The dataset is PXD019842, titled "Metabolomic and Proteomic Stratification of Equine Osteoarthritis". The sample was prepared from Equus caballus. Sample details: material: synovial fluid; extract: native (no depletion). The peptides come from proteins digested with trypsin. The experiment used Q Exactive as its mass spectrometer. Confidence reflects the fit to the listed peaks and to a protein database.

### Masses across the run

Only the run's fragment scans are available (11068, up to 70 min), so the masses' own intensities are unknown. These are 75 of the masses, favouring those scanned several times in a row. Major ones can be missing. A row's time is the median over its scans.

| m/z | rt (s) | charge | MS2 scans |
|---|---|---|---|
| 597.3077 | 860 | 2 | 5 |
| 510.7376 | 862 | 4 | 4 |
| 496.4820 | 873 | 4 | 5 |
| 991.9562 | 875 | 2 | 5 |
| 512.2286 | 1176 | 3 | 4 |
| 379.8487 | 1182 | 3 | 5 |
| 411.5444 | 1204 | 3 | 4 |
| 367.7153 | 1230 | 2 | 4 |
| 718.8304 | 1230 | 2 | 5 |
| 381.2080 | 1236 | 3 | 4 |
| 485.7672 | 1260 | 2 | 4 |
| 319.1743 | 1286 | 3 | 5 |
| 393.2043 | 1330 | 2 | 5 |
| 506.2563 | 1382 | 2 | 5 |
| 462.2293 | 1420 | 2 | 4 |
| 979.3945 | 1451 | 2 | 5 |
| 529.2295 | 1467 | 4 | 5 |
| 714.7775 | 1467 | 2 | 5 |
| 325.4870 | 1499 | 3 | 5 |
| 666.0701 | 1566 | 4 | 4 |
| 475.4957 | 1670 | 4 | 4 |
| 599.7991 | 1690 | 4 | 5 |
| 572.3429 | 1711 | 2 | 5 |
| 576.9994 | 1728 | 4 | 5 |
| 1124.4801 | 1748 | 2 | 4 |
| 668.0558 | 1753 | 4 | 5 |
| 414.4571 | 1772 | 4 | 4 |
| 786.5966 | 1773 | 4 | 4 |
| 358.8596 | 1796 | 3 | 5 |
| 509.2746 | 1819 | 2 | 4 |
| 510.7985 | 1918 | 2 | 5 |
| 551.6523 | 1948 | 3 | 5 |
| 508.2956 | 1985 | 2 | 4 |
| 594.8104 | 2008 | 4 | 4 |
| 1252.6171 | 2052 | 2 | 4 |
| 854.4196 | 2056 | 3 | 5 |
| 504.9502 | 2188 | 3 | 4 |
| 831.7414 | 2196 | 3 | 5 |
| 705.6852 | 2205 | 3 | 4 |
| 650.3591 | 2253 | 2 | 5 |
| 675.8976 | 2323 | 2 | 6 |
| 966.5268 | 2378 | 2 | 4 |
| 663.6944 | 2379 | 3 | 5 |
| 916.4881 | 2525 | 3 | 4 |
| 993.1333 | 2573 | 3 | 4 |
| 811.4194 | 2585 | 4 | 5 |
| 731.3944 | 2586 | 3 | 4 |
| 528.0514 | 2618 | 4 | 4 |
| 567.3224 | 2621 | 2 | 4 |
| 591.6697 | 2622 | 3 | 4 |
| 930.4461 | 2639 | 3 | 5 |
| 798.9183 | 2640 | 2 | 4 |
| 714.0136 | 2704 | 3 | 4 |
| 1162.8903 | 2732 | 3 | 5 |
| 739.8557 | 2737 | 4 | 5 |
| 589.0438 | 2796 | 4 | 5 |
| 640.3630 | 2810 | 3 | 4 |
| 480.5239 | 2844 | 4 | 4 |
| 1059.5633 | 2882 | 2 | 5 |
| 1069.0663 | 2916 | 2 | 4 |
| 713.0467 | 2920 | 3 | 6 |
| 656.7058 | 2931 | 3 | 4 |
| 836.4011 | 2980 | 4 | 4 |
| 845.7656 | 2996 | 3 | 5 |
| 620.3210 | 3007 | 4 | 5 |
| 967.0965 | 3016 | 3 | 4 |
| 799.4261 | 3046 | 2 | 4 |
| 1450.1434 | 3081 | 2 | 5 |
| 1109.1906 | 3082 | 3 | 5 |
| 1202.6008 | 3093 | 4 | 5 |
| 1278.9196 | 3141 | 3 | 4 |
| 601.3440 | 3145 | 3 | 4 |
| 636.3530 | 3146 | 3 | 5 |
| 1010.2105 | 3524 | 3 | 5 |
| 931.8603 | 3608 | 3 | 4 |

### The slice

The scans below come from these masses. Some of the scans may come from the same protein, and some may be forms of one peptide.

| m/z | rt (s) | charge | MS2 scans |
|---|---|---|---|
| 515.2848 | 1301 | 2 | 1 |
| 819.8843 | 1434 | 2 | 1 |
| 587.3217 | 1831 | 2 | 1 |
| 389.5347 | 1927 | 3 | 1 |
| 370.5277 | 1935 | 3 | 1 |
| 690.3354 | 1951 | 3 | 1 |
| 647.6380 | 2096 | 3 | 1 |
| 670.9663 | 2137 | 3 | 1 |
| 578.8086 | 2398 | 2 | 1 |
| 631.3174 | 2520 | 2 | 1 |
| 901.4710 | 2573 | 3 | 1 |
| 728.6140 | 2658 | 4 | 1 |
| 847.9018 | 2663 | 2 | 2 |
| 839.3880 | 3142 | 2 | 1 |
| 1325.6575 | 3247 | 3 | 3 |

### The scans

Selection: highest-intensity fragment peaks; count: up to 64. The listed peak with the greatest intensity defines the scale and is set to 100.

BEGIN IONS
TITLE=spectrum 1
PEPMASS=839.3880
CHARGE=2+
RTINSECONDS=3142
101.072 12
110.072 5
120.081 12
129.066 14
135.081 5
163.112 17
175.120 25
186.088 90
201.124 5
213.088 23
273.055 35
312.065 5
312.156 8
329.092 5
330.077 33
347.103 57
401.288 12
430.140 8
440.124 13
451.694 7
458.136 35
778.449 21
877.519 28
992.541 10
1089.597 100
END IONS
Proposed peptides:
1. C(pyrocam)EGQMPDVTFELLR 75%
From: Alpha-1-B glycoprotein (A1BG, F6VJR6), if the peptide is right
What each peak is: 101.072 immonium Q, 120.081 immonium F, 175.120 y1, 186.088 internal GQ, 201.124 internal VT, 213.088 internal PD, 273.055 b2, 312.065 b3-H2O, 312.156 internal PDV, 330.077 b3, 401.288 y3, 430.140 a4, 440.124 b4-H2O, 458.136 b4, 778.449 y6, 877.519 y7, 992.541 y8, 1089.597 y9

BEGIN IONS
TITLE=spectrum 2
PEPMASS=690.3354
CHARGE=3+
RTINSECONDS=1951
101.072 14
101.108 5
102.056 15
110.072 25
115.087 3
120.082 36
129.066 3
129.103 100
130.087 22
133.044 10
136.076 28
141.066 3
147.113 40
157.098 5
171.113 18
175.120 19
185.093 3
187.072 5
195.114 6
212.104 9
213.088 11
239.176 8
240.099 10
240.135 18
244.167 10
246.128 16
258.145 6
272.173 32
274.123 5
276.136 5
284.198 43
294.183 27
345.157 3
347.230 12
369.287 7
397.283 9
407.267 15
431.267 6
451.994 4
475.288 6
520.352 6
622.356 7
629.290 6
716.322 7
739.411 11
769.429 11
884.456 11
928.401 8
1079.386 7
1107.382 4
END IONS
Proposed peptides:
1. KEQQDSPDEKDFFQSLK 99%
From: Serpin family F member 2 (SERPINF2, A0A9L0TER8)
What each peak is: 101.072 immonium Q, 101.108 a1, 102.056 immonium E, 120.082 immonium F, 129.103 y1-H2O, 130.087 y1-NH3, 147.113 y1, 185.093 b3-NH3++, 240.135 b2-H2O, 258.145 b2, 347.230 y3, 475.288 y4, 622.356 y5, 629.290 b5, 716.322 b6, 769.429 y6, 884.456 y7, 928.401 b8

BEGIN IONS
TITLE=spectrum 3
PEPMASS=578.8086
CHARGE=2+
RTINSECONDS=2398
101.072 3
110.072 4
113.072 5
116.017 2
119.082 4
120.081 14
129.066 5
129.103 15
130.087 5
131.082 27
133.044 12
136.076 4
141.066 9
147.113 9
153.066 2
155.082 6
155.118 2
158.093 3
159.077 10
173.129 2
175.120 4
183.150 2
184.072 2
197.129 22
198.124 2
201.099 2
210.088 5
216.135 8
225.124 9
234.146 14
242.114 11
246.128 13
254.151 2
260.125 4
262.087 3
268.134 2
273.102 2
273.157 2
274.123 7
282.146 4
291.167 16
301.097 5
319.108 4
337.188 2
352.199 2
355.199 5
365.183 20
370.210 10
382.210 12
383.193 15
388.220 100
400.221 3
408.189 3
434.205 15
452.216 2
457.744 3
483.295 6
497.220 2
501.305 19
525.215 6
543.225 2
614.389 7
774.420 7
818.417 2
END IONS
Proposed peptides:
1. (pyro)-QIGTC(cam)ILPGSK 99%
From: Beta/alpha-defensin C-terminal domain-containing protein (A0A5F5PVM9)
What each peak is: 101.072 immonium Q, 129.103 y1-H2O, 130.087 y1-NH3, 131.082 internal GT-CO, 133.044 immonium C(cam), 141.066 internal GT-H2O, 147.113 y1, 155.082 internal PG, 159.077 internal GT, 197.129 a2, 216.135 y2-H2O, 225.124 b2, 234.146 y2, 242.114 internal PGS, 246.128 internal C(cam)I-CO, 254.151 a3, 262.087 internal TC(cam), 273.157 y3-H2O, 274.123 internal C(cam)I, 282.146 b3, 291.167 y3, 301.097 internal GTC(cam)-H2O, 319.108 internal GTC(cam), 355.199 a4, 365.183 b4-H2O, 370.210 y4-H2O, 383.193 b4, 388.220 y4, 457.744 y9-H2O++, 483.295 y5-H2O, 501.305 y5, 525.215 b5-H2O, 543.225 b5, 614.389 y6, 774.420 y7

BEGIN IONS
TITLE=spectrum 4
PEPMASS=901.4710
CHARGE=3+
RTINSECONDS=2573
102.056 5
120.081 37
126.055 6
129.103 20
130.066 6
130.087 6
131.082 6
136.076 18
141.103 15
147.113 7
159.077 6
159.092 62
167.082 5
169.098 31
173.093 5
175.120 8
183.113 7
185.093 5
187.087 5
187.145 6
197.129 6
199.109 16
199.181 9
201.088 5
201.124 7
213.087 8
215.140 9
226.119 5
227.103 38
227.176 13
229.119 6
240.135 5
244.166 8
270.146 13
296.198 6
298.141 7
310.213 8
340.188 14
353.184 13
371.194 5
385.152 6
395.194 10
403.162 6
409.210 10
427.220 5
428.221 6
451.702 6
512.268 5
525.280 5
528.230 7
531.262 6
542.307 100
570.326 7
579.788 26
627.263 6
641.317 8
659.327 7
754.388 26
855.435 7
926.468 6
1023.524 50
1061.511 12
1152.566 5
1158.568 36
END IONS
Proposed peptides:
1. LLLSDETLPAPELSAEPATPDPAAGAR 90%
From: Alpha-1-B glycoprotein (A1BG, F6VJR6)
What each peak is: 102.056 immonium E, 175.120 y1, 199.181 a2, 227.176 b2, 240.135 internal PAA, 270.146 internal PAT, 298.141 internal APE, 340.188 internal PEL, 395.194 internal PAPE, 427.220 internal PELS, 428.221 y9++, 512.268 y11++, 525.280 y6-NH3, 542.307 y6, 754.388 y8, 855.435 y9, 926.468 y10, 1023.524 y11, 1152.566 y12

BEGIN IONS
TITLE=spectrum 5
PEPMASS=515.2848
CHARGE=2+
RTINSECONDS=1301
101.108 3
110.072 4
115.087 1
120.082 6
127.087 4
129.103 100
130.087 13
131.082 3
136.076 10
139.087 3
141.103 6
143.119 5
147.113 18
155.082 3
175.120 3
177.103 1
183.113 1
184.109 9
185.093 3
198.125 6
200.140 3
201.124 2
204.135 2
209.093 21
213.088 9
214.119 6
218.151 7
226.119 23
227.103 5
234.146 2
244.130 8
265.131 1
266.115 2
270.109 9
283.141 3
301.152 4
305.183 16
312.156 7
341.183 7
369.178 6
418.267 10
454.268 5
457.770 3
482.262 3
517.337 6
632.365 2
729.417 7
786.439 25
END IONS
Proposed peptides:
1. DKGPDVLSAK 99%
From: Inter-alpha-trypsin inhibitor heavy chain 4 (ITIH4, A0A3Q2H3F6)
What each peak is: 101.108 immonium K, 129.103 y1-H2O, 130.087 y1-NH3, 147.113 y1, 200.140 y2-H2O, 201.124 y2-NH3, 218.151 y2, 226.119 b2-H2O, 227.103 b2-NH3, 244.130 b2, 270.109 internal GPD, 283.141 b3-H2O, 301.152 b3, 305.183 y3, 312.156 internal PDV, 369.178 internal GPDV, 418.267 y4, 457.770 y9++, 517.337 y5, 632.365 y6, 729.417 y7, 786.439 y8

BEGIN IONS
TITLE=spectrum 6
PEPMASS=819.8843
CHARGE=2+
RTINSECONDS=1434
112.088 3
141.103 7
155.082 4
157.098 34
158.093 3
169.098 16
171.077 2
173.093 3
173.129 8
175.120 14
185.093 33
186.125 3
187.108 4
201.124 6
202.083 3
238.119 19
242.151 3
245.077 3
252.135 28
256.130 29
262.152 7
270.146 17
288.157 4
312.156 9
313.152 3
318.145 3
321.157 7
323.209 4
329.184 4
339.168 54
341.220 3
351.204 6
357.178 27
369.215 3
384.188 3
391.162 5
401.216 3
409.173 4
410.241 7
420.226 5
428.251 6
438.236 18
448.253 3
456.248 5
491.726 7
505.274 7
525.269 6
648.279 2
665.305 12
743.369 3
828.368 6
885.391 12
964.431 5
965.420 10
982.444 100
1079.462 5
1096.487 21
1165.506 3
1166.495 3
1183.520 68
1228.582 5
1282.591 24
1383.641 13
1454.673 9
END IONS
Proposed peptides:
1. SPATVSNPGYC(cam)GSVSR 99%
From: Uncharacterized protein (LOC100068317, A0A3Q2KXN9)
What each peak is: 112.088 immonium R-NH3, 141.103 internal PA-CO, 155.082 internal PG, 157.098 a2, 158.093 y1-NH3, 169.098 internal PA, 173.093 internal AT, 173.129 internal TV-CO, 175.120 y1, 185.093 b2, 187.108 internal VS, 201.124 internal TV, 202.083 internal SN, 238.119 b3-H2O, 252.135 internal PAT-H2O, 256.130 b3, 262.152 y2, 270.146 internal PAT, 288.157 internal TVS, 318.145 internal PGY, 329.184 a4, 339.168 b4-H2O, 357.178 b4, 369.215 internal PATV, 428.251 a5, 438.236 b5-H2O, 448.253 y4, 456.248 b5, 491.726 y9++, 505.274 y5, 525.269 b6-H2O, 648.279 y6-NH3, 665.305 y6, 828.368 y7, 885.391 y8, 964.431 y9-H2O, 965.420 y9-NH3, 982.444 y9, 1079.462 y10-NH3, 1096.487 y10, 1165.506 y11-H2O, 1166.495 y11-NH3, 1183.520 y11, 1282.591 y12, 1383.641 y13, 1454.673 y14

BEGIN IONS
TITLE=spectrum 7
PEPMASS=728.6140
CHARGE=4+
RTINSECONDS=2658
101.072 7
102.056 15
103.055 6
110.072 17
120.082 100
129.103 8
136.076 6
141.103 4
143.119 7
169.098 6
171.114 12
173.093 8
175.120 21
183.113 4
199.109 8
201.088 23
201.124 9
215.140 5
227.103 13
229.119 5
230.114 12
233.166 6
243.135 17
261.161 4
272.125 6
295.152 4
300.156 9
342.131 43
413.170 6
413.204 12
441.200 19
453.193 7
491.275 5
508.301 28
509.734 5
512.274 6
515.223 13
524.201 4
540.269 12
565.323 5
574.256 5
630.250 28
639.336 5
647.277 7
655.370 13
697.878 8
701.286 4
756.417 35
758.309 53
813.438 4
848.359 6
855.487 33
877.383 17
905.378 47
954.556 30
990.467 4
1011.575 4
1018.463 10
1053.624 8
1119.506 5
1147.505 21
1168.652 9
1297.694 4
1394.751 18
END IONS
Proposed peptides:
1. (cam)-REGDDQFLEVAEAPEDVVVTFPVHR 55%
2. RE(cam)GDDQFLEVAEAPEDVVVTFPVHR 10%
3. REGD(cam)DQFLEVAEAPEDVVVTFPVHR 5%
From: Alpha-1-B glycoprotein (A1BG, F6VJR6), if the peptide is right
What each peak is under the best match: 101.072 immonium Q, 102.056 immonium E, 110.072 immonium H, 120.082 immonium F, 141.103 internal AP-CO, 143.119 internal VA-CO, 169.098 internal AP, 171.114 internal VA, 173.093 internal AE-CO, 175.120 y1, 183.113 internal VT-H2O, 199.109 internal PE-CO, 201.088 internal AE, 201.124 internal VT, 215.140 internal LE-CO, 227.103 internal PE, 229.119 internal EV, 233.166 internal FL-CO, 243.135 internal LE, 261.161 internal FL, 272.125 internal AEA, 295.152 y2-NH3, 300.156 internal EVA, 342.131 internal PED, 413.170 internal APED, 441.200 internal PEDV, 453.193 b7++, 491.275 y4-NH3, 508.301 y4, 509.734 b8++, 515.223 b4, 540.269 internal PEDVV, 574.256 b9++, 630.250 b5, 639.336 internal PEDVVV, 655.370 y5, 697.878 y12++, 756.417 y6, 758.309 b6, 855.487 y7, 877.383 a7, 905.378 b7, 954.556 y8, 990.467 a8, 1018.463 b8, 1053.624 y9, 1119.506 a9, 1147.505 b9, 1168.652 y10, 1297.694 y11, 1394.751 y12

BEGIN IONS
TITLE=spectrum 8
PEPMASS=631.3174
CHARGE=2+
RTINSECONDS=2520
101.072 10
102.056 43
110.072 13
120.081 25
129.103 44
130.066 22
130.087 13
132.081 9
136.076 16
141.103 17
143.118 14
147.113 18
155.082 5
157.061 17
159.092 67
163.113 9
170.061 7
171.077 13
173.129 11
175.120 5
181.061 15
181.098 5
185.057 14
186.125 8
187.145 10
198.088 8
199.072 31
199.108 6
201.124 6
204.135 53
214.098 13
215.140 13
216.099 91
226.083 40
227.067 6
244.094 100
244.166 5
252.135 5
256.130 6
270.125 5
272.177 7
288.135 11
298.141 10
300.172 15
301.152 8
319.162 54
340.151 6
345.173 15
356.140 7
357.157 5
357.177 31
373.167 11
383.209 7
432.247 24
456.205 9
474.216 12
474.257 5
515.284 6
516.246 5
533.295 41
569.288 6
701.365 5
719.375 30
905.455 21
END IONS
Proposed peptides:
1. NEIWWTIDGK 99%
From: Interleukin-1 receptor accessory protein (IL1RAP, F7AWQ9)
What each peak is: 102.056 immonium E, 129.103 y1-H2O, 130.087 y1-NH3, 147.113 y1, 159.092 immonium W, 186.125 y2-H2O, 187.145 internal TI-CO, 204.135 y2, 215.140 internal TI, 216.099 a2, 226.083 b2-H2O, 227.067 b2-NH3, 244.094 b2, 270.125 internal WT-H2O, 272.177 internal IW-CO, 288.135 internal WT, 300.172 internal IW, 301.152 y3-H2O, 319.162 y3, 340.151 b3-NH3, 345.173 internal WW-CO, 357.177 b3, 373.167 internal WW, 432.247 y4, 456.205 internal WWT-H2O, 474.216 internal WWT, 515.284 y5-H2O, 516.246 internal WTID, 533.295 y5, 701.365 y6-H2O, 719.375 y6, 905.455 y7

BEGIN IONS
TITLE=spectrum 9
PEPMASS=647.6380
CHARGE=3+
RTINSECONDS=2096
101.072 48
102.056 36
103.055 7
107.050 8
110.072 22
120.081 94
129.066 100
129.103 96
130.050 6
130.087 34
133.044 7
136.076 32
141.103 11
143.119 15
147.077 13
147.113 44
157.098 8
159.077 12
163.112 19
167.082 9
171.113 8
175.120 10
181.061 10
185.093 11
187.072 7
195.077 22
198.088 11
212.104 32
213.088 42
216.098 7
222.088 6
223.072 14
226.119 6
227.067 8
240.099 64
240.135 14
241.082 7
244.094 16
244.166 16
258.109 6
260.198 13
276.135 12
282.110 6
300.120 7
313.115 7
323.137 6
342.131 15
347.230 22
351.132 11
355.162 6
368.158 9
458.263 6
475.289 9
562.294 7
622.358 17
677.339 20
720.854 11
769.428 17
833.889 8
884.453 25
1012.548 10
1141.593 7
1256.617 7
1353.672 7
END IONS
Relative to scan 2, this peptide measures about 128.09 Da lighter. Shared peaks include that scan's y1, y3, y4, y5, y6 and y7.
Proposed peptides:
1. EQQDSPDEKDFFQSLK 99%
From: Serpin family F member 2 (SERPINF2, A0A9L0TER8)
What each peak is: 101.072 immonium Q, 102.056 a1, 120.081 immonium F, 129.103 y1-H2O, 130.087 y1-NH3, 147.113 y1, 240.099 b2-H2O, 241.082 b2-NH3, 258.109 b2, 260.198 y2, 282.110 internal DSP-H2O, 300.120 internal DSP, 342.131 internal PDE, 347.230 y3, 368.158 b3-H2O, 458.263 y4-NH3, 475.289 y4, 562.294 y9-H2O++, 622.358 y5, 677.339 y11++, 720.854 y12++, 769.428 y6, 833.889 y14-NH3++, 884.453 y7, 1012.548 y8, 1141.593 y9, 1256.617 y10, 1353.672 y11

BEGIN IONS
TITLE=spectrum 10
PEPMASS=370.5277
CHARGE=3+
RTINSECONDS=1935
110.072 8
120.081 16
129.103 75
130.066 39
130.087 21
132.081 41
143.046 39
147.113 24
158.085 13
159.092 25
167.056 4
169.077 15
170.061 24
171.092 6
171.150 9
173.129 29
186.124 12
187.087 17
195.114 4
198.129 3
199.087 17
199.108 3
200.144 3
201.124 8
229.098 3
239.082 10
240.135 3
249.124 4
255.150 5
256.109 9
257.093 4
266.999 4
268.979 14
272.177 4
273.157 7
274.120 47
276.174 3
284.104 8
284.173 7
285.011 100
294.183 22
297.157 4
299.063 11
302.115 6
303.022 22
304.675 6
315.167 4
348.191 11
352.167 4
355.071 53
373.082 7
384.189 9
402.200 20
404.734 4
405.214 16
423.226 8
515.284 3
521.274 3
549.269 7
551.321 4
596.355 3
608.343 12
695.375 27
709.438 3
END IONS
Proposed peptides:
1. DWLSGKEFK 99%
From: Immunoglobulin heavy constant mu (IGHM, H9GZQ9)
What each peak is: 120.081 immonium F, 129.103 y1-H2O, 130.087 y1-NH3, 147.113 y1, 159.092 immonium W, 273.157 internal SGK, 274.120 a2, 276.174 y2-H2O, 284.104 b2-H2O, 294.183 y2, 297.157 internal GKE-H2O, 302.115 b2, 304.675 y5++, 315.167 internal GKE, 348.191 y6++, 402.200 internal SGKE, 404.734 y7++, 405.214 y3-H2O, 423.226 y3, 551.321 y4, 608.343 y5, 695.375 y6

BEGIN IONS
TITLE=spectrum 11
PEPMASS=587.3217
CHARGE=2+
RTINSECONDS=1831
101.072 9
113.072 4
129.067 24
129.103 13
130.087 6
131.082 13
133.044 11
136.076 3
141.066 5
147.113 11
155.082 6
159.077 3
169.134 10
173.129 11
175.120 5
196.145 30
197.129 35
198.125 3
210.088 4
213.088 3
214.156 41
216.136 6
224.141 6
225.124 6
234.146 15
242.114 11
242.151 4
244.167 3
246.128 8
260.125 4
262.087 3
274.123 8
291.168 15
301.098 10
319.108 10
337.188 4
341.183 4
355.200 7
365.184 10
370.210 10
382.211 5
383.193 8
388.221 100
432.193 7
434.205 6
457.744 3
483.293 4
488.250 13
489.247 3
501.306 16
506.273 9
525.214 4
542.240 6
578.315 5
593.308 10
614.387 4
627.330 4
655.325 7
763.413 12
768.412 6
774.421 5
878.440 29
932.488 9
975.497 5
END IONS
Against scan 3, this peptide measures about 17.03 Da heavier. The peaks in common include that scan's y1, y2, y3, y4, y5, y6 and y7. Shifted by that mass: that scan's b2 to 242.151.
Proposed peptides:
1. QIGTC(cam)ILPGSK 99%
From: Beta/alpha-defensin C-terminal domain-containing protein (A0A5F5PVM9)
What each peak is: 101.072 a1, 129.103 y1-H2O, 130.087 y1-NH3, 131.082 internal GT-CO, 133.044 immonium C(cam), 141.066 internal GT-H2O, 147.113 y1, 155.082 internal PG, 159.077 internal GT, 214.156 a2, 216.136 y2-H2O, 224.141 b2-H2O, 225.124 b2-NH3, 234.146 y2, 242.114 internal PGS, 242.151 b2, 246.128 internal C(cam)I-CO, 262.087 internal TC(cam), 274.123 internal C(cam)I, 291.168 y3, 301.098 internal GTC(cam)-H2O, 319.108 internal GTC(cam), 355.200 internal LPGS, 370.210 y4-H2O, 382.211 b4-H2O, 383.193 b4-NH3, 388.221 y4, 432.193 internal IGTC(cam), 457.744 y9-H2O++, 483.293 y5-H2O, 501.306 y5, 542.240 b5-H2O, 578.315 precursor-H2O++, 614.387 y6, 655.325 b6-H2O, 768.412 b7-H2O, 774.421 y7, 932.488 y9

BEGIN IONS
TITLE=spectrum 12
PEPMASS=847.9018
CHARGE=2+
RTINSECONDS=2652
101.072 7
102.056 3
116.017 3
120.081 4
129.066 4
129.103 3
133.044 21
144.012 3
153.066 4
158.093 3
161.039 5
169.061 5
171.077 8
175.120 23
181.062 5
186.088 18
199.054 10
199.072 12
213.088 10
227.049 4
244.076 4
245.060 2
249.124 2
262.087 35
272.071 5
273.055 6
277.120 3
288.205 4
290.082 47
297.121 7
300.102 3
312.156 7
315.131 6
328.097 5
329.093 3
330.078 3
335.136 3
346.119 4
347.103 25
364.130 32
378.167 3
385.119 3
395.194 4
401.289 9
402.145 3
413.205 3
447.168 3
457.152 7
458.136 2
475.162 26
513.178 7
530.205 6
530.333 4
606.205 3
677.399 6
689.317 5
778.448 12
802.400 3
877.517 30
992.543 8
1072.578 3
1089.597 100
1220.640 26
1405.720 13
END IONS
Proposed peptides:
1. C(cam)EGQMPDVTFELLR 99%
From: Alpha-1-B glycoprotein (A1BG, F6VJR6)
What each peak is: 101.072 immonium Q, 102.056 immonium E, 120.081 immonium F, 133.044 a1, 158.093 y1-NH3, 175.120 y1, 186.088 internal GQ, 213.088 internal PD, 249.124 internal TF, 262.087 a2, 272.071 b2-H2O, 277.120 internal FE, 288.205 y2, 290.082 b2, 297.121 internal EGQ-H2O, 312.156 internal PDV, 315.131 internal EGQ, 329.093 b3-H2O, 347.103 b3, 378.167 internal TFE, 401.289 y3, 413.205 internal PDVT, 447.168 a4, 457.152 b4-H2O, 458.136 b4-NH3, 475.162 b4, 530.333 y4, 606.205 b5, 677.399 y5, 689.317 internal PDVTFE, 778.448 y6, 877.517 y7, 992.543 y8, 1072.578 y9-NH3, 1089.597 y9, 1220.640 y10, 1405.720 y12

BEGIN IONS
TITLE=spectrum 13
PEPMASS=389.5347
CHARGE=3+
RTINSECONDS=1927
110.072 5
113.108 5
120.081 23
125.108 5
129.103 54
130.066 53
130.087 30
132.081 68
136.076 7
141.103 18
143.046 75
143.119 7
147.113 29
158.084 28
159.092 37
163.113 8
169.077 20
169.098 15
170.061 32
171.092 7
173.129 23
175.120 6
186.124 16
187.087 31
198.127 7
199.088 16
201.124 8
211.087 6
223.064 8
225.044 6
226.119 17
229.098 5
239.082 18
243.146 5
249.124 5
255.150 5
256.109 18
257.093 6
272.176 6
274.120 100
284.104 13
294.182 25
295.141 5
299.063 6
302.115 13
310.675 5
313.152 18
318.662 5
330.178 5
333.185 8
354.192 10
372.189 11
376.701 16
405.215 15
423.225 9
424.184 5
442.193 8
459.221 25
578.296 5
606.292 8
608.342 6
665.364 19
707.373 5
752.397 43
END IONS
Compared with scan 10, the neutral mass is about 57.02 Da heavier. Recurring here: scan 10's b2, y1, y2 and y3. Shifted by that mass, divided by the ion's charge: scan 10's y4 to 608.342, y5 to 665.364, y5++ to 333.185, y6 to 752.397, y6++ to 376.701.
Proposed peptides:
1. DWLSGK(cam)EFK 75%
From: Immunoglobulin heavy constant mu (IGHM, H9GZQ9), if the peptide is right
What each peak is: 120.081 immonium F, 129.103 y1-H2O, 130.087 y1-NH3, 147.113 y1, 159.092 immonium W, 274.120 a2, 284.104 b2-H2O, 294.182 y2, 302.115 b2, 330.178 internal SGK(cam), 333.185 y5++, 372.189 internal GK(cam)E, 376.701 y6++, 405.215 y3-H2O, 423.225 y3, 459.221 internal SGK(cam)E, 608.342 y4, 665.364 y5, 752.397 y6

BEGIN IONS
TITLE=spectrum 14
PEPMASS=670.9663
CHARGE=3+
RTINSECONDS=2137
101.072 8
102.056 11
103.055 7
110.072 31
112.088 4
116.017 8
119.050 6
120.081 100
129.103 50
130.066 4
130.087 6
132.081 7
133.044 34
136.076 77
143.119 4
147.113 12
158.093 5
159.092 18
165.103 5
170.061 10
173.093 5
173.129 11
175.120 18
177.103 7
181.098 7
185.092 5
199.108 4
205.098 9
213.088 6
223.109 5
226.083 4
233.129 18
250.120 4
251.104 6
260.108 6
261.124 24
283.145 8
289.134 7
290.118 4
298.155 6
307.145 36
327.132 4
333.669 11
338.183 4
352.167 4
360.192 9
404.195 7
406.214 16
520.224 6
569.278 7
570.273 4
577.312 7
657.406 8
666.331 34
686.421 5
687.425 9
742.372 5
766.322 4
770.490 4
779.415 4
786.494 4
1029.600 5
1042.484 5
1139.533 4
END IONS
Proposed peptides:
1. WKDYNC(cam)DSYLPYVC(cam)K 99%
From: Uncharacterized protein (LOC100068317, A0A3Q2KXN9)
What each peak is: 129.103 y1-H2O, 130.087 y1-NH3, 133.044 immonium C(cam), 136.076 immonium Y, 147.113 y1, 158.093 b2++, 159.092 immonium W, 289.134 y2-H2O, 290.118 y2-NH3, 298.155 b2-NH3, 307.145 y2, 333.669 y5++, 360.192 internal PYV, 406.214 y3, 520.224 internal PYVC(cam), 569.278 y4, 666.331 y5, 779.415 y6

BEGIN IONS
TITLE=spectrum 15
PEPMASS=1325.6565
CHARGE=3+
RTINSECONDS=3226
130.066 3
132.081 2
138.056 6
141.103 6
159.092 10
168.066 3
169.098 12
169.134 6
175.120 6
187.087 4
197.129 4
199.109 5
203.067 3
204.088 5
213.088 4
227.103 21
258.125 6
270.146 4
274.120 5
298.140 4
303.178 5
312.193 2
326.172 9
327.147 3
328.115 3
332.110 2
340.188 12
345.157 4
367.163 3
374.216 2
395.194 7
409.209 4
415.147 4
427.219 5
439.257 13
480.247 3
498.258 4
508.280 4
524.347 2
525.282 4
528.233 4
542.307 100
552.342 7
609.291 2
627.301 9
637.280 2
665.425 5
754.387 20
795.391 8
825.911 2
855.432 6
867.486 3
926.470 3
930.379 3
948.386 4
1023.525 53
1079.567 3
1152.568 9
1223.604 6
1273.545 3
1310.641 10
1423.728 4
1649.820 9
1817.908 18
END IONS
Against scan 4, this peptide measures about 1272.56 Da heavier. Recurring here: scan 4's y1, y6, y8, y9, y10, y11 and y12.
Proposed peptides:
1. AWSWSGDSAPVELLLSDETLPAPELSAEPATPDPAAGAR 90%
From: Alpha-1-B glycoprotein (A1BG, F6VJR6)
What each peak is: 141.103 internal AP-CO, 159.092 immonium W, 169.098 internal AP, 169.134 internal PV-CO, 175.120 y1, 197.129 internal PV, 199.109 internal TP, 203.067 internal DS, 213.088 internal PD, 227.103 internal PE, 258.125 b2, 270.146 internal PAT, 274.120 internal WS, 298.140 internal APE, 303.178 y3, 312.193 internal TLP, 326.172 internal PVE, 327.147 b3-H2O, 332.110 internal SDE, 340.188 internal PEL, 345.157 b3, 374.216 y4, 395.194 internal PAPE, 427.219 internal PELS, 439.257 internal PVEL, 498.258 internal PELSA, 508.280 internal PAPEL, 525.282 y6-NH3, 542.307 y6, 552.342 internal PVELL, 627.301 internal PELSAE, 665.425 internal PVELLL, 754.387 y8, 855.432 y9, 926.470 y10, 930.379 b9-H2O, 948.386 b9, 1023.525 y11, 1152.568 y12, 1223.604 y13, 1273.545 b12, 1310.641 y14, 1423.728 y15, 1649.820 y17, 1817.908 y19

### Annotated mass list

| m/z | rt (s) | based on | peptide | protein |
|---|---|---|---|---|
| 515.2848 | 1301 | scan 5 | DKGPDVLSAK | ITIH4 |
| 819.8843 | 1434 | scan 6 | SPATVSNPGYC(cam)GSVSR | Uncharacterized protein (A0A3Q2KXN9) |
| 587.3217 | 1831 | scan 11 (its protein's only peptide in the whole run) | QIGTC(cam)ILPGSK | Beta/alpha-defensin C-terminal domain-containing protein (A0A5F5PVM9) (rests on one peptide) |
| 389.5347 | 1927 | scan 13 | DWLSGK(cam)EFK (uncertain) | IGHM, if the peptide is right |
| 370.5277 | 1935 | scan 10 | DWLSGKEFK | IGHM |
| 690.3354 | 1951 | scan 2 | KEQQDSPDEKDFFQSLK | SERPINF2 |
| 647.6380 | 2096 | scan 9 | EQQDSPDEKDFFQSLK | SERPINF2 |
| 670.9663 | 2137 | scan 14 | WKDYNC(cam)DSYLPYVC(cam)K | Uncharacterized protein (A0A3Q2KXN9) |
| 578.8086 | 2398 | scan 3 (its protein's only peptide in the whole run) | (pyro)-QIGTC(cam)ILPGSK | Beta/alpha-defensin C-terminal domain-containing protein (A0A5F5PVM9) (rests on one peptide) |
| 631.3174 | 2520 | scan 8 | NEIWWTIDGK | IL1RAP |
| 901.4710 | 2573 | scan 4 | LLLSDETLPAPELSAEPATPDPAAGAR | A1BG |
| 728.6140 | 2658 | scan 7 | (cam)-REGDDQFLEVAEAPEDVVVTFPVHR (uncertain) | A1BG, if the peptide is right |
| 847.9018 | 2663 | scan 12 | C(cam)EGQMPDVTFELLR | A1BG |
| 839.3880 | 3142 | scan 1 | C(pyrocam)EGQMPDVTFELLR (uncertain) | A1BG, if the peptide is right |
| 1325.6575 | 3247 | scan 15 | AWSWSGDSAPVELLLSDETLPAPELSAEPATPDPAAGAR | A1BG |

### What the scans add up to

- Scans 2 and 9: 2 peptides of Serpin family F member 2 (SERPINF2, A0A9L0TER8). These scans cover residues 509-525 of its 555 residues.
- Scans 4, 12 and 15: 3 peptides of Alpha-1-B glycoprotein (A1BG, F6VJR6). These scans cover residues 292-330 and 433-446 of its 506 residues. Scans 1 and 7 may belong here too.
- Scans 6 and 14: 2 peptides of Uncharacterized protein (LOC100068317, A0A3Q2KXN9). These scans cover residues 136-151 and 158-172 of its 175 residues.